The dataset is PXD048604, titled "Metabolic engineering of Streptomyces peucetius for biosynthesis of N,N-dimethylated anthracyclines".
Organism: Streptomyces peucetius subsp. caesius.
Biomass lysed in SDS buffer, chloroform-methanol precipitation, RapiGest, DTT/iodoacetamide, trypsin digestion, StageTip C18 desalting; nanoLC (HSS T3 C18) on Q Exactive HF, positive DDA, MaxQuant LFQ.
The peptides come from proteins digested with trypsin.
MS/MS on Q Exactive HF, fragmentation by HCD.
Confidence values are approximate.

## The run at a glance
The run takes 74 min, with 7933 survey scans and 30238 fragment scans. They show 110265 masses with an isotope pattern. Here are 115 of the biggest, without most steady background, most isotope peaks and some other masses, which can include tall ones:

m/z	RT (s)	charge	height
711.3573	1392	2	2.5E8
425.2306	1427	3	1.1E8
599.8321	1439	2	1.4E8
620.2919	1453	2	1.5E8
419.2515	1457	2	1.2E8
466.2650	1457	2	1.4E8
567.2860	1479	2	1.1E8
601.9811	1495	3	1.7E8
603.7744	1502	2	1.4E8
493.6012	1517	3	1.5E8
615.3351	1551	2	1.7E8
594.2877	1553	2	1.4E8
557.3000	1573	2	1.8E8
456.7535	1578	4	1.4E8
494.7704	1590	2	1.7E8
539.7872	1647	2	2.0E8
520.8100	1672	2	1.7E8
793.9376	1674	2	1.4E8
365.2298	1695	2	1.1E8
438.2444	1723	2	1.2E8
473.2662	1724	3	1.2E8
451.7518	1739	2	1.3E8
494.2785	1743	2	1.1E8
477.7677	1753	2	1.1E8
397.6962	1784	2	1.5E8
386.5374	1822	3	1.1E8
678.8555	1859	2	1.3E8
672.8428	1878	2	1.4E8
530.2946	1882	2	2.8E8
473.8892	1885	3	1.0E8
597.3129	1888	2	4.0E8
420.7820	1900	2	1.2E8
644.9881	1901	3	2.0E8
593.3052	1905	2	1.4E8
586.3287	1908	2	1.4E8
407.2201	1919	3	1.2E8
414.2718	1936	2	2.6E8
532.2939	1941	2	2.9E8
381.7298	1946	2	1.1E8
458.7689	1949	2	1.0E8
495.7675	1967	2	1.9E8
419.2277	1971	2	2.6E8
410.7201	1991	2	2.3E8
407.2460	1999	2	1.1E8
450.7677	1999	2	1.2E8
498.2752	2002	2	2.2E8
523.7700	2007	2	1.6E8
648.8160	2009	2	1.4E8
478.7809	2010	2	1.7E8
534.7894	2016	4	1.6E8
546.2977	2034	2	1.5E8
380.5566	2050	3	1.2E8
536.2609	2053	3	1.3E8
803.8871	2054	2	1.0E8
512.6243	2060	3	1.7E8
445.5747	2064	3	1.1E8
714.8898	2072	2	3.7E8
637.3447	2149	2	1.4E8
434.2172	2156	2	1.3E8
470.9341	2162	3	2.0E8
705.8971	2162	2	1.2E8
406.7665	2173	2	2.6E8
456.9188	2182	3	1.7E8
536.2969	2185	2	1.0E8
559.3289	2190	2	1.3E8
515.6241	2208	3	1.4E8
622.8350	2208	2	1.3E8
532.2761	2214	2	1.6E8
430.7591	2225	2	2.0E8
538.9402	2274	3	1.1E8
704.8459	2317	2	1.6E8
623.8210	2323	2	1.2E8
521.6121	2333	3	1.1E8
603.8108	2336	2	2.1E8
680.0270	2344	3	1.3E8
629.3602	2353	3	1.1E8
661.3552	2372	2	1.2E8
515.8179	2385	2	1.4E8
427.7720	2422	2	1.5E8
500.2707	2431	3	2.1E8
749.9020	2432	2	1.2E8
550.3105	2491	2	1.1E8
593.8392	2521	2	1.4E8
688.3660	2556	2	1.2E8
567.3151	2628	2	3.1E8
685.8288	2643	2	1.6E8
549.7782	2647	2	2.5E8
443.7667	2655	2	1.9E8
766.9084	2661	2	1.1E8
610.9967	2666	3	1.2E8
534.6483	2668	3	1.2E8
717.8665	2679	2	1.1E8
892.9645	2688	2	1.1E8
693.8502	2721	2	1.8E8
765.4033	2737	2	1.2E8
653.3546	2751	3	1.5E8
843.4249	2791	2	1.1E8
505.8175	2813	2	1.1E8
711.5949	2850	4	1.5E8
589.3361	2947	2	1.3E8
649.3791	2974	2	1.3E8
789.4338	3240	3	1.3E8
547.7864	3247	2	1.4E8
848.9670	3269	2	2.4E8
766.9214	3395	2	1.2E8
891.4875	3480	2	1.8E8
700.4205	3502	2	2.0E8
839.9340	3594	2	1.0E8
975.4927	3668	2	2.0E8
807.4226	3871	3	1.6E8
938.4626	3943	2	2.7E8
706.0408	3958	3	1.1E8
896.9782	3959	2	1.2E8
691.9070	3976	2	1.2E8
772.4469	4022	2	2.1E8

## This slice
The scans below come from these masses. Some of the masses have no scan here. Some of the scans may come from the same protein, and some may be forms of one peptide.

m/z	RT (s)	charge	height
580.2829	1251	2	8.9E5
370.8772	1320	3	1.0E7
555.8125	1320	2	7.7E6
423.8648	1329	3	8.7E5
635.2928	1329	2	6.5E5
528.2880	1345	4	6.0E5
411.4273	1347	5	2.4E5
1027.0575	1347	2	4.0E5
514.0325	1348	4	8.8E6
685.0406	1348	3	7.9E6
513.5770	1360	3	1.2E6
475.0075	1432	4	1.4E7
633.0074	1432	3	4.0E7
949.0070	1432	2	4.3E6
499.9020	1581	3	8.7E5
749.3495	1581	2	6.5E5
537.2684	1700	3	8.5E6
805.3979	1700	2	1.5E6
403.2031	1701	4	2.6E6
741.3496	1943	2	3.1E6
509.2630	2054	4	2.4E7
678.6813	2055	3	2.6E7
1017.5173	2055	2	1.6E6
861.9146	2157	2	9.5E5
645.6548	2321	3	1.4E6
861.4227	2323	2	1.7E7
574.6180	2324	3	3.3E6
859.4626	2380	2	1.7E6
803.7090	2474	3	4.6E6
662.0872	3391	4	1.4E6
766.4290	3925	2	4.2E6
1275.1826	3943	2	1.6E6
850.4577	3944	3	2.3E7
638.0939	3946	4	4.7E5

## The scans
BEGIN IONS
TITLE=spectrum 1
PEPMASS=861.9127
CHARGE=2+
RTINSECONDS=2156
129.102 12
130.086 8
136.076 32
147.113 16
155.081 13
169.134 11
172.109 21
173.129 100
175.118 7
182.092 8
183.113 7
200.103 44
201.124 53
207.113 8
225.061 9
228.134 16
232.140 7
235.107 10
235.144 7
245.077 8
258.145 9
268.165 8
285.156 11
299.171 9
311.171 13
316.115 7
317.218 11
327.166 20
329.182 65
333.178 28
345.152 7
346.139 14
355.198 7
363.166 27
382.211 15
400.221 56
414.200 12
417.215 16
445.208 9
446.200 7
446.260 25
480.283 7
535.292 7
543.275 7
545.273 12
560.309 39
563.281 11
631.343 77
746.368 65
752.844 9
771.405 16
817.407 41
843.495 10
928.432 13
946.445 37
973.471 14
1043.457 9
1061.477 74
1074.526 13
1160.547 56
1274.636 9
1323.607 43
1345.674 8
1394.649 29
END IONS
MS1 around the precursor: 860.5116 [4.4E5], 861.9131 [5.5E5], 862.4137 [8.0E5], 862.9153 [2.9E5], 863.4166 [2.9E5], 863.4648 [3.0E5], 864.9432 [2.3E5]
Proposed peptide: TVQAYVDEAN(+0.98)ANLGEK
Probability: 0.99
Source protein: Elongation factor Ts (tsf, A0ABY6ICE8)
Ion assignments: 129.102 y1-H2O, 130.086 y1-NH3, 136.076 immonium Y, 147.113 y1, 172.109 QA-CO internal, 173.129 a2, 183.113 b2-H2O, 200.103 QA internal, 201.124 b2, 207.113 AY-CO internal, 228.134 VQ internal, 235.107 AY internal, 245.077 DE internal, 258.145 y2-H2O, 285.156 NLG internal, 299.171 VQA internal, 311.171 b3-H2O, 316.115 DEA internal, 329.182 b3, 333.178 y3, 363.166 QAY internal, 382.211 b4-H2O, 400.221 b4, 414.200 N(+0.98)ANL internal, 446.260 y4, 535.292 a5, 543.275 y5-NH3, 545.273 b5-H2O, 560.309 y5, 563.281 b5, 631.343 y6, 746.368 y7, 752.844 y14-H2O++, 817.407 y8, 928.432 y9-H2O, 946.445 y9, 1043.457 y10-H2O, 1061.477 y10, 1160.547 y11, 1323.607 y12, 1394.649 y13

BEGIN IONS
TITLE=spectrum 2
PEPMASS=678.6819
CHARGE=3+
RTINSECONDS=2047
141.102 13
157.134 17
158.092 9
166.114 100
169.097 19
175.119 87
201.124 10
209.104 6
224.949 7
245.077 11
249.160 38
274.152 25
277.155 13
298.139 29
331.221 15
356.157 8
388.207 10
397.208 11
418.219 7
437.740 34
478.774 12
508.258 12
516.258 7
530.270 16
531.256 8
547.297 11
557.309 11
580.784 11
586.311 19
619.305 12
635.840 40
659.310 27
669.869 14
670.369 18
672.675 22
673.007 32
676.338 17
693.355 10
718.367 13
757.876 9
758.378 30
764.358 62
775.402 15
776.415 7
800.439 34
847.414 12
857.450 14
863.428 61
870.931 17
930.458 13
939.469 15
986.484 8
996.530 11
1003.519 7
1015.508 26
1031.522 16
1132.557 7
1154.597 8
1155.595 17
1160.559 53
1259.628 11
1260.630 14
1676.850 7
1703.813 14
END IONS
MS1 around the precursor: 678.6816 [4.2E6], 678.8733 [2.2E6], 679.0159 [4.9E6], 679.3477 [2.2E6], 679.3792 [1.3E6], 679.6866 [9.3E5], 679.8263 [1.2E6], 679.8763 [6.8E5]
Proposed peptide: YLSREDVPAEVVESERR
Probability: 0.99
Source protein: Elongation factor Ts (tsf, A0ABY6ICE8)
Ion assignments: 141.102 PA-CO internal, 158.092 y1-NH3, 166.114 y2++, 169.097 PA internal, 175.119 y1, 201.124 LS internal, 245.077 ED internal, 249.160 a2, 274.152 y4++, 277.155 b2, 298.139 PAE internal, 331.221 y2, 388.207 y6++, 397.208 VPAE internal, 437.740 y7++, 516.258 b9++, 530.270 y4-NH3, 547.297 y4, 580.784 b10++, 586.311 y10++, 635.840 y11++, 659.310 y5-NH3, 672.675 precursor-H2O+++, 673.007 precursor-NH3+++, 676.338 y5, 693.355 y12++, 757.876 y13++, 758.378 y6-NH3, 764.358 b6, 775.402 y6, 857.450 y7-NH3, 863.428 b7, 870.931 y15-NH3++, 930.458 b16++, 986.484 y8-NH3, 1003.519 y8, 1031.522 b9, 1132.557 a10, 1160.559 b10, 1259.628 b11, 1260.630 b11 13C, 1703.813 b15

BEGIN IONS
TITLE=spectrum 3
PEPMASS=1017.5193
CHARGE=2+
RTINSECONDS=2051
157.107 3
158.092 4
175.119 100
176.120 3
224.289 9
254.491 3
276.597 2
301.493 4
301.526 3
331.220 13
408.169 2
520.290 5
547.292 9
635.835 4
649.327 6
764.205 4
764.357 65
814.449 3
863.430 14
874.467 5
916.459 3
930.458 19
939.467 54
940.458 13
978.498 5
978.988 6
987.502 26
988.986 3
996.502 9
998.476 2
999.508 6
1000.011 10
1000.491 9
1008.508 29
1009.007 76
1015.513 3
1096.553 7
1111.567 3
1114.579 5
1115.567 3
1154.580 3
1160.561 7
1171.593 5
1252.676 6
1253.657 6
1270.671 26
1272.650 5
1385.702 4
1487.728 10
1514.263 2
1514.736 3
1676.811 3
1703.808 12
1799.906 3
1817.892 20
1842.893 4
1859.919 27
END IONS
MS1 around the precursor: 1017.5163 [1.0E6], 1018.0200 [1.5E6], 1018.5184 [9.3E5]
Same neutral mass as scan 2, in a different charge state and at about the same time. Recurring here: scan 2's b7, b10, b15, b16++, y1, y2, y4 and y11++.
Proposed peptide: YLSREDVPAEVVESERR
Probability: 0.99
Source protein: Elongation factor Ts (tsf, A0ABY6ICE8)
Ion assignments: 157.107 y1-H2O, 158.092 y1-NH3, 175.119 y1, 331.220 y2, 520.290 b4, 547.292 y4, 635.835 y11++, 649.327 b5, 764.357 b6, 863.430 b7, 874.467 y7, 930.458 b16++, 1008.508 precursor-H2O++, 1009.007 precursor-NH3++, 1154.580 y10-NH3, 1160.561 b10, 1171.593 y10, 1252.676 y11-H2O, 1253.657 y11-NH3, 1270.671 y11, 1385.702 y12, 1487.728 b13, 1514.736 y13, 1703.808 b15, 1842.893 b16-NH3, 1859.919 b16

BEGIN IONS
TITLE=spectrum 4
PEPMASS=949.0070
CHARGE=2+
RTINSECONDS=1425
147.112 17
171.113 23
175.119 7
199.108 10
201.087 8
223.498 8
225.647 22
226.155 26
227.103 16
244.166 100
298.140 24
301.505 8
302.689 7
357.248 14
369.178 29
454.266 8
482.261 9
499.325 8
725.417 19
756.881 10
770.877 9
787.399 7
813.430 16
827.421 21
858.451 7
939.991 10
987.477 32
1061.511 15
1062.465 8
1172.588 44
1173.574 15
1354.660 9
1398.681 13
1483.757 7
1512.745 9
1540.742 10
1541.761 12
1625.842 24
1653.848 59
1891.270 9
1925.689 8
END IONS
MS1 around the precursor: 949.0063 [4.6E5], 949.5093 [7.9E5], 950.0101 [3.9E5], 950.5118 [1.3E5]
Proposed peptide: VAEETTRAEGKPEAALPK
Probability: 0.90
Source protein: Elongation factor Ts (tsf, A0ABY6ICE8)
Ion assignments: 147.112 y1, 171.113 b2, 199.108 PE-CO internal, 201.087 AE internal, 226.155 y2-H2O, 227.103 PE internal, 244.166 y2, 298.140 PEA internal, 357.248 y3, 369.178 PEAA internal, 482.261 PEAAL internal, 499.325 y5, 725.417 y7, 770.877 b15++, 787.399 b7, 827.421 b16++, 939.991 precursor-H2O++, 987.477 b9, 1172.588 b11, 1398.681 b13, 1540.742 b15, 1625.842 a16, 1653.848 b16

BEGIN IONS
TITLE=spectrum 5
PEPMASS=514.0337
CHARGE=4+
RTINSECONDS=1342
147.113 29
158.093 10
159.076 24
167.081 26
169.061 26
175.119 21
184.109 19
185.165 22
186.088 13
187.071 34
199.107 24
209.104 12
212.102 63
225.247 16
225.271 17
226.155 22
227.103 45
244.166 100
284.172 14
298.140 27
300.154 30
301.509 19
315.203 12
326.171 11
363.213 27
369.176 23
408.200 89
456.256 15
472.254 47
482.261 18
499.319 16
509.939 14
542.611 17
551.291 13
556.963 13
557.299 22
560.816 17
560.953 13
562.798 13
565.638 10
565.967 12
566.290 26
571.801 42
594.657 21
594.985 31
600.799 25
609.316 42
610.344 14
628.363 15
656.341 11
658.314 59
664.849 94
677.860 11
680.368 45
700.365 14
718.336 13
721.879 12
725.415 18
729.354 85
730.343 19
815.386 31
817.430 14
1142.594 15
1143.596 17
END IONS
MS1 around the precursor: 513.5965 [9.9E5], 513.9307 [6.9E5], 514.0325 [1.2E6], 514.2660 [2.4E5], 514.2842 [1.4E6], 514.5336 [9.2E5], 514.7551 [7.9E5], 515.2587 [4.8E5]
Relative to scan 4, the neutral mass is about 156.11 Da heavier. The peaks in common include scan 4's y1, y2, y5 and y7. Shifted by that mass: that scan's b9 to 1143.596 (b10 here).
Proposed peptide: RVAEETTRAEGKPEAALPK
Probability: 0.99
Source protein: Elongation factor Ts (tsf, A0ABY6ICE8)
Ion assignments: 147.113 y1, 226.155 y2-H2O, 244.166 y2, 298.140 PEA internal, 300.154 VAE internal, 363.213 y7++, 369.176 PEAA internal, 456.256 b4, 472.254 b8++, 482.261 PEAAL internal, 499.319 y5, 542.611 b15+++, 566.290 b16+++, 600.799 b11++, 610.344 y6-H2O, 628.363 y6, 656.341 b12-NH3++, 664.849 b12++, 725.415 y7, 1143.596 b10

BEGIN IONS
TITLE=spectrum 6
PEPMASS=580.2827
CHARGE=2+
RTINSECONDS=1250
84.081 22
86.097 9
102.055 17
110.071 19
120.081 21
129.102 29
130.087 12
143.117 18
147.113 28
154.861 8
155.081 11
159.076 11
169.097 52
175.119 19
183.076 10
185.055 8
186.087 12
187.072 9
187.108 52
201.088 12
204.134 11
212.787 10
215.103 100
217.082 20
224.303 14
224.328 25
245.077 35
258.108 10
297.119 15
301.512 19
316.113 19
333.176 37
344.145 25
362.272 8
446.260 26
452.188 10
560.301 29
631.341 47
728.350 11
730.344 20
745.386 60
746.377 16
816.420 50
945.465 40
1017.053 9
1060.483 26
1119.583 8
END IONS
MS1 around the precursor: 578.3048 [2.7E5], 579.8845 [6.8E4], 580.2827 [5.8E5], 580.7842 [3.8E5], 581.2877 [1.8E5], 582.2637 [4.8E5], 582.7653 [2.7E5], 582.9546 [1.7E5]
Compared with scan 1, this peptide measures about 563.26 Da lighter. Recurring here: that scan's y1, y3, y4, y5 and y6.
Proposed peptide: VDEANANLGEK
Probability: 0.99
Source protein: Elongation factor Ts (tsf, A0ABY6ICE8)
Ion assignments: 84.081 immonium K-NH3, 86.097 immonium L/I, 102.055 immonium E, 129.102 y1-H2O, 130.087 y1-NH3, 147.113 y1, 159.076 GE-CO internal, 183.076 EA-H2O internal, 186.087 AN internal, 187.072 GE internal, 187.108 a2, 201.088 EA internal, 215.103 b2, 217.082 DE-CO internal, 245.077 DE internal, 316.113 DEA internal, 333.176 y3, 344.145 b3, 446.260 y4, 560.301 y5, 631.341 y6, 728.350 y7-NH3, 745.386 y7, 816.420 y8, 945.465 y9, 1060.483 y10

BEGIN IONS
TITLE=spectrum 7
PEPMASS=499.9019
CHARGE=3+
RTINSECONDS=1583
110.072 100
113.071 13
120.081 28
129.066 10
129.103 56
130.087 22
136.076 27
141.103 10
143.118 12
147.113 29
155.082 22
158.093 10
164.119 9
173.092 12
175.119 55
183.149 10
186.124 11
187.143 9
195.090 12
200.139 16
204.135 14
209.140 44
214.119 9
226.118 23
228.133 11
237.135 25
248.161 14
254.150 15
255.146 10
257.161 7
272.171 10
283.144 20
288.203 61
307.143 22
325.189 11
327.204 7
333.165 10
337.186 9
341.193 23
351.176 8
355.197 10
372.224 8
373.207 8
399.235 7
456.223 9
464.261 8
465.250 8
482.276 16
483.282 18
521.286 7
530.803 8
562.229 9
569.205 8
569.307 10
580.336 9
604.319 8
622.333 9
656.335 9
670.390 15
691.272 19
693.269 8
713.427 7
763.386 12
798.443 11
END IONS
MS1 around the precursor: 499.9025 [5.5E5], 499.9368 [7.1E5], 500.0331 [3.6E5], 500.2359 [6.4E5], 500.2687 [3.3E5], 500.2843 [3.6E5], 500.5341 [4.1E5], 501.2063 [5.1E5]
Proposed peptide: LRELTGAGMM(+15.99)DC(+57.02)K
Probability: 0.85
Other possibilities: another sequence or form [0.15]
Source protein: Elongation factor Ts (tsf, A0ABY6ICE8)
Ion assignments: 129.103 y1-H2O, 130.087 y1-NH3, 147.113 y1, 307.143 y2, 399.235 b3, 465.250 b9++, 569.205 y4, 670.390 b6, 693.269 y6-CH4SO, 798.443 b8

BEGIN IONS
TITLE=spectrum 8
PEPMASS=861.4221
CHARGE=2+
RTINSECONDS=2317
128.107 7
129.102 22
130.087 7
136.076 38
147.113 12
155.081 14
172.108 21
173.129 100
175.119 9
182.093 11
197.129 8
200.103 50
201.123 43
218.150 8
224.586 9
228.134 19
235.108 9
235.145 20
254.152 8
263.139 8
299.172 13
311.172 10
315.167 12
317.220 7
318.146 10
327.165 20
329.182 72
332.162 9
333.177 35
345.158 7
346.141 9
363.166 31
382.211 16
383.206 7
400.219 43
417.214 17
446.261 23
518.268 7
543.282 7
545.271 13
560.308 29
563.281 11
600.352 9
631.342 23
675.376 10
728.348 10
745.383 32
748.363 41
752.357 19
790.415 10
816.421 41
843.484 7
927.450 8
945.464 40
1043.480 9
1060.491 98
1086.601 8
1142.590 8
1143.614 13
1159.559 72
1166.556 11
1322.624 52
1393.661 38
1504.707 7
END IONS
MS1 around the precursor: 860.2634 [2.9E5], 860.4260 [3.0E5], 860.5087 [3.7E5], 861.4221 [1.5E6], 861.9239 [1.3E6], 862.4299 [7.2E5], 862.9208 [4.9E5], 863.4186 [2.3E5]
Compared with scan 1, this peptide measures about 0.98 Da lighter. Shared peaks include scan 1's b3, b4, b5, y1, y3, y4, y5 and y6. Shifted by that mass: that scan's y7 to 745.383, y8 to 816.421, y9 to 945.464, y10 to 1060.491, y11 to 1159.559.
Proposed peptide: TVQAYVDEANANLGEK
Probability: 0.99
Source protein: Elongation factor Ts (tsf, A0ABY6ICE8)
Ion assignments: 129.102 y1-H2O, 130.087 y1-NH3, 136.076 immonium Y, 147.113 y1, 172.108 QA-CO internal, 173.129 a2, 200.103 QA internal, 201.123 b2, 228.134 VQ internal, 235.108 AY internal, 235.145 YV-CO internal, 263.139 YV internal, 299.172 VQA internal, 311.172 b3-H2O, 315.167 y3-H2O, 329.182 b3, 333.177 y3, 363.166 QAY internal, 382.211 b4-H2O, 400.219 b4, 446.261 y4, 543.282 y5-NH3, 545.271 b5-H2O, 560.308 y5, 563.281 b5, 631.342 y6, 745.383 y7, 752.357 y14-H2O++, 816.421 y8, 927.450 y9-H2O, 945.464 y9, 1060.491 y10, 1159.559 y11, 1322.624 y12, 1393.661 y13

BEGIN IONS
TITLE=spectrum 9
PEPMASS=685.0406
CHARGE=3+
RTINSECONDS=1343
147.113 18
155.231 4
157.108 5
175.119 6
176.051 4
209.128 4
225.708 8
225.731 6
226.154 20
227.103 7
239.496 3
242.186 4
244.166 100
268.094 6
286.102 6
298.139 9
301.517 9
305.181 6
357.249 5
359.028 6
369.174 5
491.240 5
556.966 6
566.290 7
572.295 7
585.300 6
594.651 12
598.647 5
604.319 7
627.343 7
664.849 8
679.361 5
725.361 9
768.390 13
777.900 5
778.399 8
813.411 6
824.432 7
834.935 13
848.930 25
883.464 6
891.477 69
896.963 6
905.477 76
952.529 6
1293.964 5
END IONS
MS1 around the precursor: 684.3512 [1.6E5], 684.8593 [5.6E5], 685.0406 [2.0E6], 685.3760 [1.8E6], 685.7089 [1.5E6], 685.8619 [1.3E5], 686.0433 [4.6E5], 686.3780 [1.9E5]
Same neutral mass as scan 5, in a different charge state and at about the same time. Recurring here: that scan's b12++, y1 and y2.
Proposed peptide: RVAEETTRAEGKPEAALPK
Probability: 0.90
Source protein: Elongation factor Ts (tsf, A0ABY6ICE8)
Ion assignments: 147.113 y1, 226.154 y2-H2O, 227.103 PE internal, 244.166 y2, 298.139 PEA internal, 357.249 y3, 369.174 PEAA internal, 572.295 b10++, 585.300 b5, 664.849 b12++, 679.361 precursor-NH3+++, 777.900 b14++, 778.399 b14++ 13C, 813.411 b15++, 848.930 b16++, 896.963 b17-NH3++, 905.477 b17++

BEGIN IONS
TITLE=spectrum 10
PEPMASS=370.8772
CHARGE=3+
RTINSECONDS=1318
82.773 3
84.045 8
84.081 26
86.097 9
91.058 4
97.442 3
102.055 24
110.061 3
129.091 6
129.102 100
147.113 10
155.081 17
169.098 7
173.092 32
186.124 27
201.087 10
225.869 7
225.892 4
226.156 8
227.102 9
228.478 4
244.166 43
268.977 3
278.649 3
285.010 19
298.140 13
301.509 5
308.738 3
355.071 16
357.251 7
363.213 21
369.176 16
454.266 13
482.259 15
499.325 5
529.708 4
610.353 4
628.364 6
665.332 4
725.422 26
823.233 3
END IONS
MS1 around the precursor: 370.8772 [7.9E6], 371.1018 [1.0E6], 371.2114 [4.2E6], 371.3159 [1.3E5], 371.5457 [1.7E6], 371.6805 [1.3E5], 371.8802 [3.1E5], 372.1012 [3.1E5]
Against scan 4, the neutral mass is about 786.39 Da lighter. Recurring here: scan 4's y1, y2, y3, y5 and y7. Shifted by that mass: that scan's b9 to 201.087 (b2 here).
Proposed peptide: AEGKPEAALPK
Probability: 0.99
Source protein: Elongation factor Ts (tsf, A0ABY6ICE8)
Ion assignments: 84.045 immonium E-H2O, 84.081 immonium K-NH3, 86.097 immonium L/I, 102.055 immonium E, 129.102 y1-H2O, 147.113 y1, 173.092 a2, 201.087 b2, 226.156 y2-H2O, 244.166 y2, 298.140 b6-NH3++, 357.251 y3, 363.213 y7++, 369.176 b4-NH3, 482.259 PEAAL internal, 499.325 y5, 610.353 y6-H2O, 628.364 y6, 665.332 b7-H2O, 725.422 y7

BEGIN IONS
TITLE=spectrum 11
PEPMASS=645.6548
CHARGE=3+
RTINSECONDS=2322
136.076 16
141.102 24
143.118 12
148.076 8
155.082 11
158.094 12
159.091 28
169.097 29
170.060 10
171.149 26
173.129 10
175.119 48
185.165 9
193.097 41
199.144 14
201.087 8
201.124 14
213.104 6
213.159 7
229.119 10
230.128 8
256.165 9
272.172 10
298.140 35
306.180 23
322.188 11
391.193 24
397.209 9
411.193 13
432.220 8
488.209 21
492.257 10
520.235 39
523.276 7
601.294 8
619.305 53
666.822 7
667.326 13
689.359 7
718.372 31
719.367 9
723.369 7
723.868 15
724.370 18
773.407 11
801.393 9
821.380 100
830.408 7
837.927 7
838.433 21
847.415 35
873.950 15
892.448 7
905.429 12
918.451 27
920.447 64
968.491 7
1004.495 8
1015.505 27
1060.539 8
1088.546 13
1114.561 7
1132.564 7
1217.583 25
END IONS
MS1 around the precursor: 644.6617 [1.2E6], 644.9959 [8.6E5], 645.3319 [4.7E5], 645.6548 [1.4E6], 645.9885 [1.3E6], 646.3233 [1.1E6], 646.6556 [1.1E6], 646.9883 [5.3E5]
Proposed peptide: (+57.02)-YLSREDVPAEVVESER
Probability: 0.70
Other possibilities: another sequence or form [0.30]
Source protein: Elongation factor Ts (tsf, A0ABY6ICE8), if the peptide is right
Ion assignments: 136.076 immonium Y, 141.102 PA-CO internal, 158.094 y1-NH3, 169.097 PA internal, 171.149 VV-CO internal, 173.129 LS-CO internal, 175.119 y1, 193.097 a1, 199.144 VV internal, 201.087 AE internal, 201.124 LS internal, 229.119 EV internal, 298.140 PAE internal, 306.180 a2, 391.193 y3, 397.209 VPAE internal, 411.193 b6++, 488.209 SRED internal, 520.235 y4, 601.294 y5-H2O, 619.305 y5, 718.372 y6, 801.393 y14++, 821.380 b6, 847.415 y7, 892.448 a7, 918.451 y8, 920.447 b7, 1015.505 y9, 1060.539 a9, 1088.546 b9, 1217.583 b10

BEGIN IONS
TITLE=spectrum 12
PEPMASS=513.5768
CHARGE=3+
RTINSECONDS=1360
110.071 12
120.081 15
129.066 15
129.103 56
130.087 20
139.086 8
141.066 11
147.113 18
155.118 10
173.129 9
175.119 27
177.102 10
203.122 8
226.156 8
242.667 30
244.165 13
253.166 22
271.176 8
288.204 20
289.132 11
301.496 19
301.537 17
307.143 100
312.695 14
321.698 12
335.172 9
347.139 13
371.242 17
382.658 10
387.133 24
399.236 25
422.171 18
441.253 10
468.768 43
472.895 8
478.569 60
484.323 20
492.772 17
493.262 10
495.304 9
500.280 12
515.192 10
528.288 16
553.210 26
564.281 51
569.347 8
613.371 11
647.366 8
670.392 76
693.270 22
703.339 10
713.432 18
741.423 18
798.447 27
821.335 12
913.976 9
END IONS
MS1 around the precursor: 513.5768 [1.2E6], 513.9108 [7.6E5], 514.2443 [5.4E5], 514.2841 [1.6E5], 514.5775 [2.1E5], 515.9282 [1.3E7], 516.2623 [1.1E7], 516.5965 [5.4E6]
Proposed peptide: not identified

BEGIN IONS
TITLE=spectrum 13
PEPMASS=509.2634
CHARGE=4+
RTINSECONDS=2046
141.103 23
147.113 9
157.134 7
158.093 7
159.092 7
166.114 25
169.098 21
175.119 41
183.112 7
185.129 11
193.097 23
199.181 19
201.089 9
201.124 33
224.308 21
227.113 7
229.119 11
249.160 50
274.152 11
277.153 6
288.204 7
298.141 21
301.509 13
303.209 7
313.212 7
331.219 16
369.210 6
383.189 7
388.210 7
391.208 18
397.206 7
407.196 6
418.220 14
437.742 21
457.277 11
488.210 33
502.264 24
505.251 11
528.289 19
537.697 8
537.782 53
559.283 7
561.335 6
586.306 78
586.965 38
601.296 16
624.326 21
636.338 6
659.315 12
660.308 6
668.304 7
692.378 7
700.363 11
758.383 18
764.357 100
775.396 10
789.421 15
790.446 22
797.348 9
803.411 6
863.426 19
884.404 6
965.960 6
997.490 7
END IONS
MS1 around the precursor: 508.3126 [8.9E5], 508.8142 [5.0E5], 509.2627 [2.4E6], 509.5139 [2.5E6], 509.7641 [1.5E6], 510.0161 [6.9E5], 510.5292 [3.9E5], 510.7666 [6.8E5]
The same neutral mass as scan 3, at another charge and at about the same time. The peaks in common include that scan's b6, b7, y1 and y2.
Proposed peptide: YLSREDVPAEVVESERR
Probability: 0.99
Source protein: Elongation factor Ts (tsf, A0ABY6ICE8)
Ion assignments: 141.103 PA-CO internal, 158.093 y1-NH3, 166.114 y2++, 169.098 PA internal, 175.119 y1, 183.112 LS-H2O internal, 201.089 AE internal, 201.124 LS internal, 229.119 EV internal, 249.160 a2, 274.152 y4++, 277.153 b2, 298.141 PAE internal, 313.212 y2-H2O, 331.219 y2, 388.210 y6++, 391.208 y10+++, 397.206 VPAE internal, 437.742 y7++, 488.210 SRED internal, 502.264 y8++, 537.782 y9++, 586.306 y10++, 624.326 y16+++, 659.315 y5-NH3, 758.383 y6-NH3, 764.357 b6, 863.426 b7

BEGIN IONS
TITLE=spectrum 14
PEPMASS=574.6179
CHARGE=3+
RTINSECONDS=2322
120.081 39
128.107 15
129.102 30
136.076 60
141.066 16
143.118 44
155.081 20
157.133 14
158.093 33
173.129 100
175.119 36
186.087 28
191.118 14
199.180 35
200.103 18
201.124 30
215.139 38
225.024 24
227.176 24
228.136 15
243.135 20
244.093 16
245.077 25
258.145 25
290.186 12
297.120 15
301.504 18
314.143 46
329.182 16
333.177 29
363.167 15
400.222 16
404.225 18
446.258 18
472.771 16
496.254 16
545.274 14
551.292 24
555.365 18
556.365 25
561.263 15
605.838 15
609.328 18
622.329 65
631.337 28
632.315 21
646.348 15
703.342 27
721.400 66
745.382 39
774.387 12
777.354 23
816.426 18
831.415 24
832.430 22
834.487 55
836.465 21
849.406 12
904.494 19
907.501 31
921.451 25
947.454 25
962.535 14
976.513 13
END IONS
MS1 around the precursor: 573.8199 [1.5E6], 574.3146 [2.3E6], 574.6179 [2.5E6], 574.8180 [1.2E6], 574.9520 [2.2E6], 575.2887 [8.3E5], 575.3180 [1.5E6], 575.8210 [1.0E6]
The same neutral mass as scan 8, at another charge and at about the same time. Recurring here: that scan's b2, b3, b4, y3, y4, y6, y7 and y8.
Proposed peptide: TVQAYVDEANANLGEK
Probability: 0.99
Source protein: Elongation factor Ts (tsf, A0ABY6ICE8)
Ion assignments: 129.102 y1-H2O, 136.076 immonium Y, 173.129 a2, 201.124 b2, 258.145 y2-H2O, 329.182 b3, 333.177 y3, 363.167 QAY internal, 400.222 b4, 446.258 y4, 545.274 b5-H2O, 631.337 y6, 745.382 y7, 816.426 y8

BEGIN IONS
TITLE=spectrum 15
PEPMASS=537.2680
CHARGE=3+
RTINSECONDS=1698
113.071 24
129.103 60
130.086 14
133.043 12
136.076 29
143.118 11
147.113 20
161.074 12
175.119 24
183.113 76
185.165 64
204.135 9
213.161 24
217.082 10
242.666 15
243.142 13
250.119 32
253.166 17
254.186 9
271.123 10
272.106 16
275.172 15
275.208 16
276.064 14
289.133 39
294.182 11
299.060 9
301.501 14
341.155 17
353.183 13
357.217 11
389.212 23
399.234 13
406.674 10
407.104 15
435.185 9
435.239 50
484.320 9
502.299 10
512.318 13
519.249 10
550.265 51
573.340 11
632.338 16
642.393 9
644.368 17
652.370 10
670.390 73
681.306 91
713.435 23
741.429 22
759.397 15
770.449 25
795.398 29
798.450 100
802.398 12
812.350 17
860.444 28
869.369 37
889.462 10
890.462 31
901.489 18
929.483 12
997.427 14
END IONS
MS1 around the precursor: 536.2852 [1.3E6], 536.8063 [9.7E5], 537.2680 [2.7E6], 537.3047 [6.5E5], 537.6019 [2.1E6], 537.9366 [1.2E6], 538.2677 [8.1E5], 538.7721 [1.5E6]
Compared with scan 7, this peptide measures about 112.10 Da heavier. The peaks in common include scan 7's b3, b6, b8 and y1. Shifted by that mass: that scan's y4 to 681.306 (y5 here).
Proposed peptide: LRELTGAGMMDC(+57.02)KK
Probability: 0.99
Source protein: Elongation factor Ts (tsf, A0ABY6ICE8)
Ion assignments: 129.103 y1-H2O, 130.086 y1-NH3, 133.043 immonium C(cam), 147.113 y1, 253.166 b2-NH3, 275.208 y2, 276.064 DC(+57.02) internal, 289.133 C(+57.02)K internal, 341.155 y5++, 399.234 b3, 406.674 y6++, 407.104 MDC(+57.02) internal, 435.185 y7++, 435.239 y3, 484.320 a4, 512.318 b4, 550.265 y4, 642.393 a6, 652.370 b6-H2O, 670.390 b6, 681.306 y5, 713.435 a7, 741.429 b7, 770.449 a8, 798.450 b8, 812.350 y6, 869.369 y7, 901.489 a9, 929.483 b9, 997.427 y9

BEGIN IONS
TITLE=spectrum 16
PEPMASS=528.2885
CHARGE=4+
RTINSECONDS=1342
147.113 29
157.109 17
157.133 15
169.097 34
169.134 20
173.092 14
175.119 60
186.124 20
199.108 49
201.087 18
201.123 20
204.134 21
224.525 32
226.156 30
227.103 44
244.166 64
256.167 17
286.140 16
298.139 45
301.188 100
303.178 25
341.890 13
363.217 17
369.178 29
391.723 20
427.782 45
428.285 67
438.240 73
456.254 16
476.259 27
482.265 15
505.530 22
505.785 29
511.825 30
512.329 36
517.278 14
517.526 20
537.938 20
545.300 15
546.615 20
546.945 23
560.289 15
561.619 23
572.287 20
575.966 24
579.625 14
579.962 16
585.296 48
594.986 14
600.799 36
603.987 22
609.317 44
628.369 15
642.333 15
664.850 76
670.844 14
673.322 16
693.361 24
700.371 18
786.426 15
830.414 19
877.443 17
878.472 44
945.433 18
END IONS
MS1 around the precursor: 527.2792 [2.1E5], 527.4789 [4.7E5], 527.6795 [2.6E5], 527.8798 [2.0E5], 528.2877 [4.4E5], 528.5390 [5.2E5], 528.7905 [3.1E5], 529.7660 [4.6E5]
Against scan 5, the neutral mass is about 57.02 Da heavier. Recurring here: scan 5's b4, b11++, y1, y2, y6 and y7++. Moved by the same mass, divided by the ion's charge: scan 5's b12++ to 693.361, b15+++ to 561.619.
Proposed peptide: RVAEETTRAEGK(+57.02)PEAALPK
Probability: 0.55
Other possibilities: RVAEETTRAEGKPE(+57.02)AALPK [0.10]; another sequence or form [0.35]
Too few site-determining ions to place the modification firmly.
Source protein: Elongation factor Ts (tsf, A0ABY6ICE8), if the peptide is right
Ion assignments (best match): 147.113 y1, 226.156 y2-H2O, 244.166 y2, 256.167 AAL internal, 298.139 PEA internal, 363.217 y7++, 369.178 PEAA internal, 428.285 y4, 438.240 b4-H2O, 456.254 b4, 537.938 b14+++, 561.619 b15+++, 572.287 b10++, 585.296 b5, 600.799 b11++, 628.369 y6, 693.361 b12++, 877.443 b16++

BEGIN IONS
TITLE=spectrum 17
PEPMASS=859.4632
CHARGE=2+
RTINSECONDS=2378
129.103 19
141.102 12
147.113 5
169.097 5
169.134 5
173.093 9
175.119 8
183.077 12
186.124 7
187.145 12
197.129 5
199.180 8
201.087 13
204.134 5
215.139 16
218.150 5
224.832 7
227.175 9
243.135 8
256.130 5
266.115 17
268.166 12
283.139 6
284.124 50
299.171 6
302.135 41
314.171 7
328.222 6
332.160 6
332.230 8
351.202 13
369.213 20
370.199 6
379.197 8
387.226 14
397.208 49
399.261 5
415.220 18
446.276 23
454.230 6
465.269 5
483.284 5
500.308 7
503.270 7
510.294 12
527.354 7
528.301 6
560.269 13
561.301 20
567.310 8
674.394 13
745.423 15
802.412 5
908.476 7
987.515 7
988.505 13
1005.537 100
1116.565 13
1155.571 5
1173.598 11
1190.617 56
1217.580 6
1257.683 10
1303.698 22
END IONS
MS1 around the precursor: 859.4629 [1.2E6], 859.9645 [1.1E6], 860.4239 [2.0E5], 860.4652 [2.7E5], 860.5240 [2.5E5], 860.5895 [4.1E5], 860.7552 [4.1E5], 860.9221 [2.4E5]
Proposed peptide: EATLLGQPYALDNK(+57.02)K
Probability: 0.70
Other possibilities: another sequence or form [0.30]
Source protein: Elongation factor Ts (tsf, A0ABY6ICE8), if the peptide is right
Ion assignments: 129.103 y1-H2O, 147.113 y1, 173.093 a2, 183.077 b2-H2O, 187.145 TL-CO internal, 197.129 TL-H2O internal, 199.180 LL-CO internal, 201.087 b2, 215.139 TL internal, 227.175 LL internal, 283.139 GQP internal, 284.124 b3-H2O, 299.171 LGQ internal, 302.135 b3, 328.222 TLL internal, 332.160 PYA internal, 332.230 y2, 387.226 a4, 397.208 b4-H2O, 399.261 ATLL internal, 415.220 b4, 446.276 y3, 500.308 a5, 503.270 y8++, 510.294 b5-H2O, 528.301 b5, 560.269 PYALD internal, 561.301 y4, 567.310 y9++, 674.394 y5, 745.423 y6, 908.476 y7, 987.515 y8-H2O, 988.505 y8-NH3, 1005.537 y8, 1116.565 y9-NH3, 1173.598 y10-NH3, 1190.617 y10, 1303.698 y11

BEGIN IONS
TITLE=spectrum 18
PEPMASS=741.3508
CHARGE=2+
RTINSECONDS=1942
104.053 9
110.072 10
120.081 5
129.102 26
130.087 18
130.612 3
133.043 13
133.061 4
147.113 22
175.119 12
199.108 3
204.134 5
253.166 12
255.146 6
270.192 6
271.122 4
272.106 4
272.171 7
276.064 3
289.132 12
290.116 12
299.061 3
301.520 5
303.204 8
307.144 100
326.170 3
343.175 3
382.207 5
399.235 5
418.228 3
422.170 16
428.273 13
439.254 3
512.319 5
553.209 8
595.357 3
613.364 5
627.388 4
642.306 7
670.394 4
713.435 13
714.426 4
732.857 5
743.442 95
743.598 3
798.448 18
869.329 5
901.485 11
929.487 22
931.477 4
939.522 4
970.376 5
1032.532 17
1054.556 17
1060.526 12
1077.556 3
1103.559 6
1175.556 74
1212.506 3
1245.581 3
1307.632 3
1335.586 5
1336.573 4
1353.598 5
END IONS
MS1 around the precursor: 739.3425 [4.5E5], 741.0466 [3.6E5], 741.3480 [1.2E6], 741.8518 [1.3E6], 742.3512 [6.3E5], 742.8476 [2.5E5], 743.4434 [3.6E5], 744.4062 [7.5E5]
Relative to scan 7, this peptide measures about 16.00 Da lighter. Recurring here: scan 7's b3, b6, b8, y1 and y2. Moved by the same mass: scan 7's y4 to 553.209.
Proposed peptide: LRELTGAGMMDC(+57.02)K
Probability: 0.99
Source protein: Elongation factor Ts (tsf, A0ABY6ICE8)
Ion assignments: 104.053 immonium M, 129.102 y1-H2O, 130.087 y1-NH3, 133.043 immonium C(cam), 147.113 y1, 253.166 b2-NH3, 270.192 b2, 276.064 DC(+57.02) internal, 289.132 y2-H2O, 290.116 y2-NH3, 307.144 y2, 382.207 b3-NH3, 399.235 b3, 422.170 y3, 512.319 b4, 553.209 y4, 595.357 b5-H2O, 613.364 b5, 670.394 b6, 798.448 b8, 869.329 y8, 929.487 b9, 970.376 y9, 1032.532 a10, 1060.526 b10, 1175.556 b11, 1212.506 y11, 1335.586 b12

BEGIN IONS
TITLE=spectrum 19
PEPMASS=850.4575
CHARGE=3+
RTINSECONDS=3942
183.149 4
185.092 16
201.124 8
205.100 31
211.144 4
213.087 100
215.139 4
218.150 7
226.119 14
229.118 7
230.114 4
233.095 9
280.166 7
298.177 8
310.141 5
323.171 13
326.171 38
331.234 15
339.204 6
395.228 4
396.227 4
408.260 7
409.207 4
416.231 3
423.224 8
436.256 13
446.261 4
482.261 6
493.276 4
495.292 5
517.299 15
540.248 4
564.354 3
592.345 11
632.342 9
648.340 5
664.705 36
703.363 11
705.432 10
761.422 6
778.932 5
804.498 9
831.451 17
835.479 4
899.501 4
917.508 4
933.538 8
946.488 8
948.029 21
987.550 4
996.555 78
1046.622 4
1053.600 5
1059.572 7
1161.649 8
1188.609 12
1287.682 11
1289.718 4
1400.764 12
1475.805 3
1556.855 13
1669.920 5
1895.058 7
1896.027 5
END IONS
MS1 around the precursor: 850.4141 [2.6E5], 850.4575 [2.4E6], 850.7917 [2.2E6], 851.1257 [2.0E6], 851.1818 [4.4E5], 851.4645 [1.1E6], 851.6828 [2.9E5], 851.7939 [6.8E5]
Proposed peptide: TMPDLPPQIGVLVELDKADADLAK
Probability: 0.99
Source protein: Elongation factor Ts (tsf, A0ABY6ICE8)
Ion assignments: 183.149 LP-CO internal, 185.092 PD-CO internal, 201.124 y2-NH3, 205.100 a2, 211.144 LP internal, 213.087 PD internal, 218.150 y2, 226.119 PQ internal, 229.118 DL internal, 233.095 b2, 323.171 PPQ internal, 326.171 PDL internal, 331.234 y3, 339.204 PQI internal, 396.227 PQIG internal, 416.231 y8++, 423.224 PDLP internal, 436.256 LPPQ internal, 446.261 y4, 493.276 PPQIG internal, 495.292 PQIGV internal, 517.299 y5, 540.248 b5-H2O, 592.345 PPQIGV internal, 648.340 PDLPPQ internal, 703.363 y7, 778.932 y15++, 831.451 y8, 835.479 y16++, 899.501 y17++, 946.488 y9, 948.029 y18++, 987.550 y19-H2O++, 996.555 y19++, 1059.572 y10, 1188.609 y11, 1287.682 y12, 1400.764 y13, 1556.855 y15, 1895.058 y18

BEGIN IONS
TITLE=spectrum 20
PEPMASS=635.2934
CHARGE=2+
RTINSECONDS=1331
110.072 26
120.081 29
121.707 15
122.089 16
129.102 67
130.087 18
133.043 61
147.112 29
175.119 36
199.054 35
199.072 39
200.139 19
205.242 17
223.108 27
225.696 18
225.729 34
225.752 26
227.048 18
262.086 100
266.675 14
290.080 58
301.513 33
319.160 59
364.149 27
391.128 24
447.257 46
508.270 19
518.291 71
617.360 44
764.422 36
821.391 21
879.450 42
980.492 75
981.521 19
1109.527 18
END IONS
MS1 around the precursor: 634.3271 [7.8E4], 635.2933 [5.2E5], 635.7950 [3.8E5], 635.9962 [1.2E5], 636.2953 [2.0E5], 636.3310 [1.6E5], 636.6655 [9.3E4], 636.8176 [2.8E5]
Proposed peptide: C(+57.02)ETDFVAKGDK
Probability: 0.99
Source protein: Elongation factor Ts (tsf, A0ABY6ICE8)
Ion assignments: 120.081 immonium F, 129.102 y1-H2O, 130.087 y1-NH3, 133.043 a1, 147.112 y1, 200.139 AK internal, 262.086 a2, 290.080 b2, 319.160 y3, 364.149 TDF internal, 391.128 b3, 447.257 y4, 518.291 y5, 617.360 y6, 764.422 y7, 879.450 y8, 980.492 y9

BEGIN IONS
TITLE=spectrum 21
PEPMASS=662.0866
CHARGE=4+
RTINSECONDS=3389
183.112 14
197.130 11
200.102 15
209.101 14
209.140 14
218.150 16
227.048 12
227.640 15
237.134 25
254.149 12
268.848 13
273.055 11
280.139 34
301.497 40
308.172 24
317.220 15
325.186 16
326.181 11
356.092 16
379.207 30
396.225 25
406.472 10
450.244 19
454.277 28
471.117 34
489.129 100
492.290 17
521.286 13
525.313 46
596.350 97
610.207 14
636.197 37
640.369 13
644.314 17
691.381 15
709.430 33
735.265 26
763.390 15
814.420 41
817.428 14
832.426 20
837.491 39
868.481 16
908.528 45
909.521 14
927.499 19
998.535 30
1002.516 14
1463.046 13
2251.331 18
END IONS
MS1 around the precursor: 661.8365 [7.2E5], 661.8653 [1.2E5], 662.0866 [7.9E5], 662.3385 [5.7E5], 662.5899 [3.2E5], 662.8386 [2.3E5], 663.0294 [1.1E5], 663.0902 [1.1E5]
Proposed peptide: C(+39.99)ETDFVAKGDKFQAVAGALAEHVAK
Probability: 0.40
Other possibilities: another sequence or form [0.60]
Source protein: Elongation factor Ts (tsf, A0ABY6ICE8), if the peptide is right
Ion assignments: 200.102 AGA internal, 218.150 y2, 227.640 y4++, 273.055 b2, 308.172 HVA internal, 317.220 y3, 356.092 b3-H2O, 454.277 y4, 471.117 b4-H2O, 489.129 b4, 636.197 b5, 735.265 b6

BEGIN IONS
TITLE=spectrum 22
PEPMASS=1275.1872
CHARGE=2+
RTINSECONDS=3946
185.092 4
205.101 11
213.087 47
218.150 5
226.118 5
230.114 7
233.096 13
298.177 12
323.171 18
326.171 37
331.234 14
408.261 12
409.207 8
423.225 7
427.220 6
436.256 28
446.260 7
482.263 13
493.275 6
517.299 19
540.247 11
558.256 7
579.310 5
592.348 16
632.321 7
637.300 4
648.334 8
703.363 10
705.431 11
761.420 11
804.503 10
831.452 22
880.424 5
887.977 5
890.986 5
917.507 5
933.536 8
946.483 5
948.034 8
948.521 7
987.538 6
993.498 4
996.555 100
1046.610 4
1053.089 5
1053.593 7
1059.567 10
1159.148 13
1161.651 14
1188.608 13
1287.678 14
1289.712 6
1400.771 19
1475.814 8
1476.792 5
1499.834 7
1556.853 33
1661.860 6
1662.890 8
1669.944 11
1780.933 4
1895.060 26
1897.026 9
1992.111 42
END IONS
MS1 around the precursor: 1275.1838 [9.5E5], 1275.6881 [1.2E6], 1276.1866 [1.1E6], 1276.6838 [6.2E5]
Same neutral mass as scan 19, in a different charge state and at about the same time. The peaks in common include scan 19's y10, y11, y12, y13, y15, y18, y18++ and y19++.
Proposed peptide: TMPDLPPQIGVLVELDKADADLAK
Probability: 0.99
Source protein: Elongation factor Ts (tsf, A0ABY6ICE8)
Ion assignments: 185.092 PD-CO internal, 205.101 a2, 213.087 PD internal, 218.150 y2, 226.118 PQ internal, 233.096 b2, 323.171 PPQ internal, 326.171 PDL internal, 331.234 y3, 423.225 PDLP internal, 436.256 LPPQ internal, 446.260 y4, 493.275 PPQIG internal, 517.299 y5, 540.247 b5-H2O, 558.256 b5, 592.348 PPQIGV internal, 632.321 y6, 637.300 b6-H2O, 648.334 PDLPPQ internal, 703.363 y7, 831.452 y8, 880.424 b8, 890.986 y17-NH3++, 946.483 y9, 948.034 y18++, 987.538 y19-H2O++, 993.498 b9, 996.555 y19++, 1053.089 y20++, 1053.593 y20++ 13C, 1059.567 y10, 1159.148 y22++, 1188.608 y11, 1287.678 y12, 1400.771 y13, 1499.834 y14, 1556.853 y15, 1669.944 y16, 1895.060 y18, 1992.111 y19

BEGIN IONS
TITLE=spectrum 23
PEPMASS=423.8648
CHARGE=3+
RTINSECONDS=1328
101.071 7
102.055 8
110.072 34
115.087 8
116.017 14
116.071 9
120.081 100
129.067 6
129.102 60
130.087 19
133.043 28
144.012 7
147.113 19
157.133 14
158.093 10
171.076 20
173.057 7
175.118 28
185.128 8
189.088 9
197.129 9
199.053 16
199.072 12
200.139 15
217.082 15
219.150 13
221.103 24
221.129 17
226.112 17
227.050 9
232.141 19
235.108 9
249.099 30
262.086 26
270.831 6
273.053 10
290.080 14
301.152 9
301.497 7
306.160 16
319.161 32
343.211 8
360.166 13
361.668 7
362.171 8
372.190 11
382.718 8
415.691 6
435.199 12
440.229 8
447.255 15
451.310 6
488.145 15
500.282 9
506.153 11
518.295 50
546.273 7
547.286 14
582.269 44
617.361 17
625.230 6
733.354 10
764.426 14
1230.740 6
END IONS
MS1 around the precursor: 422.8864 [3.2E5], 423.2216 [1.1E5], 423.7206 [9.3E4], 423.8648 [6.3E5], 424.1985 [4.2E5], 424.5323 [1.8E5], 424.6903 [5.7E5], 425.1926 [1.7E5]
The same neutral mass as scan 20, at another charge and at about the same time. The peaks in common include that scan's b2, y1, y3, y4, y5, y6 and y7.
Proposed peptide: C(+57.02)ETDFVAKGDK
Probability: 0.99
Source protein: Elongation factor Ts (tsf, A0ABY6ICE8)
Ion assignments: 102.055 immonium E, 120.081 immonium F, 129.102 y1-H2O, 130.087 y1-NH3, 133.043 a1, 147.113 y1, 262.086 a2, 290.080 b2, 301.152 y3-H2O, 319.161 y3, 362.171 DFV internal, 372.190 AKGD internal, 382.718 y7++, 440.229 y8++, 447.255 y4, 488.145 b4-H2O, 500.282 y5-H2O, 506.153 b4, 518.295 y5, 546.273 y10-H2O++, 617.361 y6, 764.426 y7

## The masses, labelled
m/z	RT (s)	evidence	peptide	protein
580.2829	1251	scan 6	VDEANANLGEK	tsf
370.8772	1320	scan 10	AEGKPEAALPK	tsf
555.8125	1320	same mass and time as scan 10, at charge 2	AEGKPEAALPK	tsf
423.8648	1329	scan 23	C(+57.02)ETDFVAKGDK	tsf
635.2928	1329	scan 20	C(+57.02)ETDFVAKGDK	tsf
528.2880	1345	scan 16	RVAEETTRAEGK(+57.02)PEAALPK (uncertain)	tsf, if the peptide is right
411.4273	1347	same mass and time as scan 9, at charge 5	RVAEETTRAEGKPEAALPK	tsf
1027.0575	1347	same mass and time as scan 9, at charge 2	RVAEETTRAEGKPEAALPK	tsf
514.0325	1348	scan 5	RVAEETTRAEGKPEAALPK	tsf
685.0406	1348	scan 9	RVAEETTRAEGKPEAALPK	tsf
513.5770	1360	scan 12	not assigned	-
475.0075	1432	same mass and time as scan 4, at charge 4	VAEETTRAEGKPEAALPK	tsf
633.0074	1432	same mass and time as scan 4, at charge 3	VAEETTRAEGKPEAALPK	tsf
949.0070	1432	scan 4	VAEETTRAEGKPEAALPK	tsf
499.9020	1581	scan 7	LRELTGAGMM(+15.99)DC(+57.02)K	tsf
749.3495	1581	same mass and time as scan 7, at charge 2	LRELTGAGMM(+15.99)DC(+57.02)K	tsf
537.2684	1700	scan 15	LRELTGAGMMDC(+57.02)KK	tsf
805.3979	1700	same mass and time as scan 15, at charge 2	LRELTGAGMMDC(+57.02)KK	tsf
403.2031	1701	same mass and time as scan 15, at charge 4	LRELTGAGMMDC(+57.02)KK	tsf
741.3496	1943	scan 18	LRELTGAGMMDC(+57.02)K	tsf
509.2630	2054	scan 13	YLSREDVPAEVVESERR	tsf
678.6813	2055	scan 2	YLSREDVPAEVVESERR	tsf
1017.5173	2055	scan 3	YLSREDVPAEVVESERR	tsf
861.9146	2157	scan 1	TVQAYVDEAN(+0.98)ANLGEK	tsf
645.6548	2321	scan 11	(+57.02)-YLSREDVPAEVVESER (uncertain)	tsf, if the peptide is right
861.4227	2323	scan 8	TVQAYVDEANANLGEK	tsf
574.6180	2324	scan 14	TVQAYVDEANANLGEK	tsf
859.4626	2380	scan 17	EATLLGQPYALDNK(+57.02)K (uncertain)	tsf, if the peptide is right
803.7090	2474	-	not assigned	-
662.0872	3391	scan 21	C(+39.99)ETDFVAKGDKFQAVAGALAEHVAK (only a guess)	tsf, if the peptide is right
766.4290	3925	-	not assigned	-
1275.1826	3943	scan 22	TMPDLPPQIGVLVELDKADADLAK	tsf
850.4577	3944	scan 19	TMPDLPPQIGVLVELDKADADLAK	tsf
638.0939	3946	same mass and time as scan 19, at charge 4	TMPDLPPQIGVLVELDKADADLAK	tsf

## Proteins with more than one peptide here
- Scans 1, 2, 3, 4, 5, 6, 7, 8, 9, 10, 13, 14, 15, 18, 19, 20, 22 and 23: 10 peptides of Elongation factor Ts (tsf, A0ABY6ICE8). These scans cover residues 12-25, 80-90, 123-138, 159-182 and 195-229 of its 278 residues. Scans 11, 16, 17 and 21 may belong here too.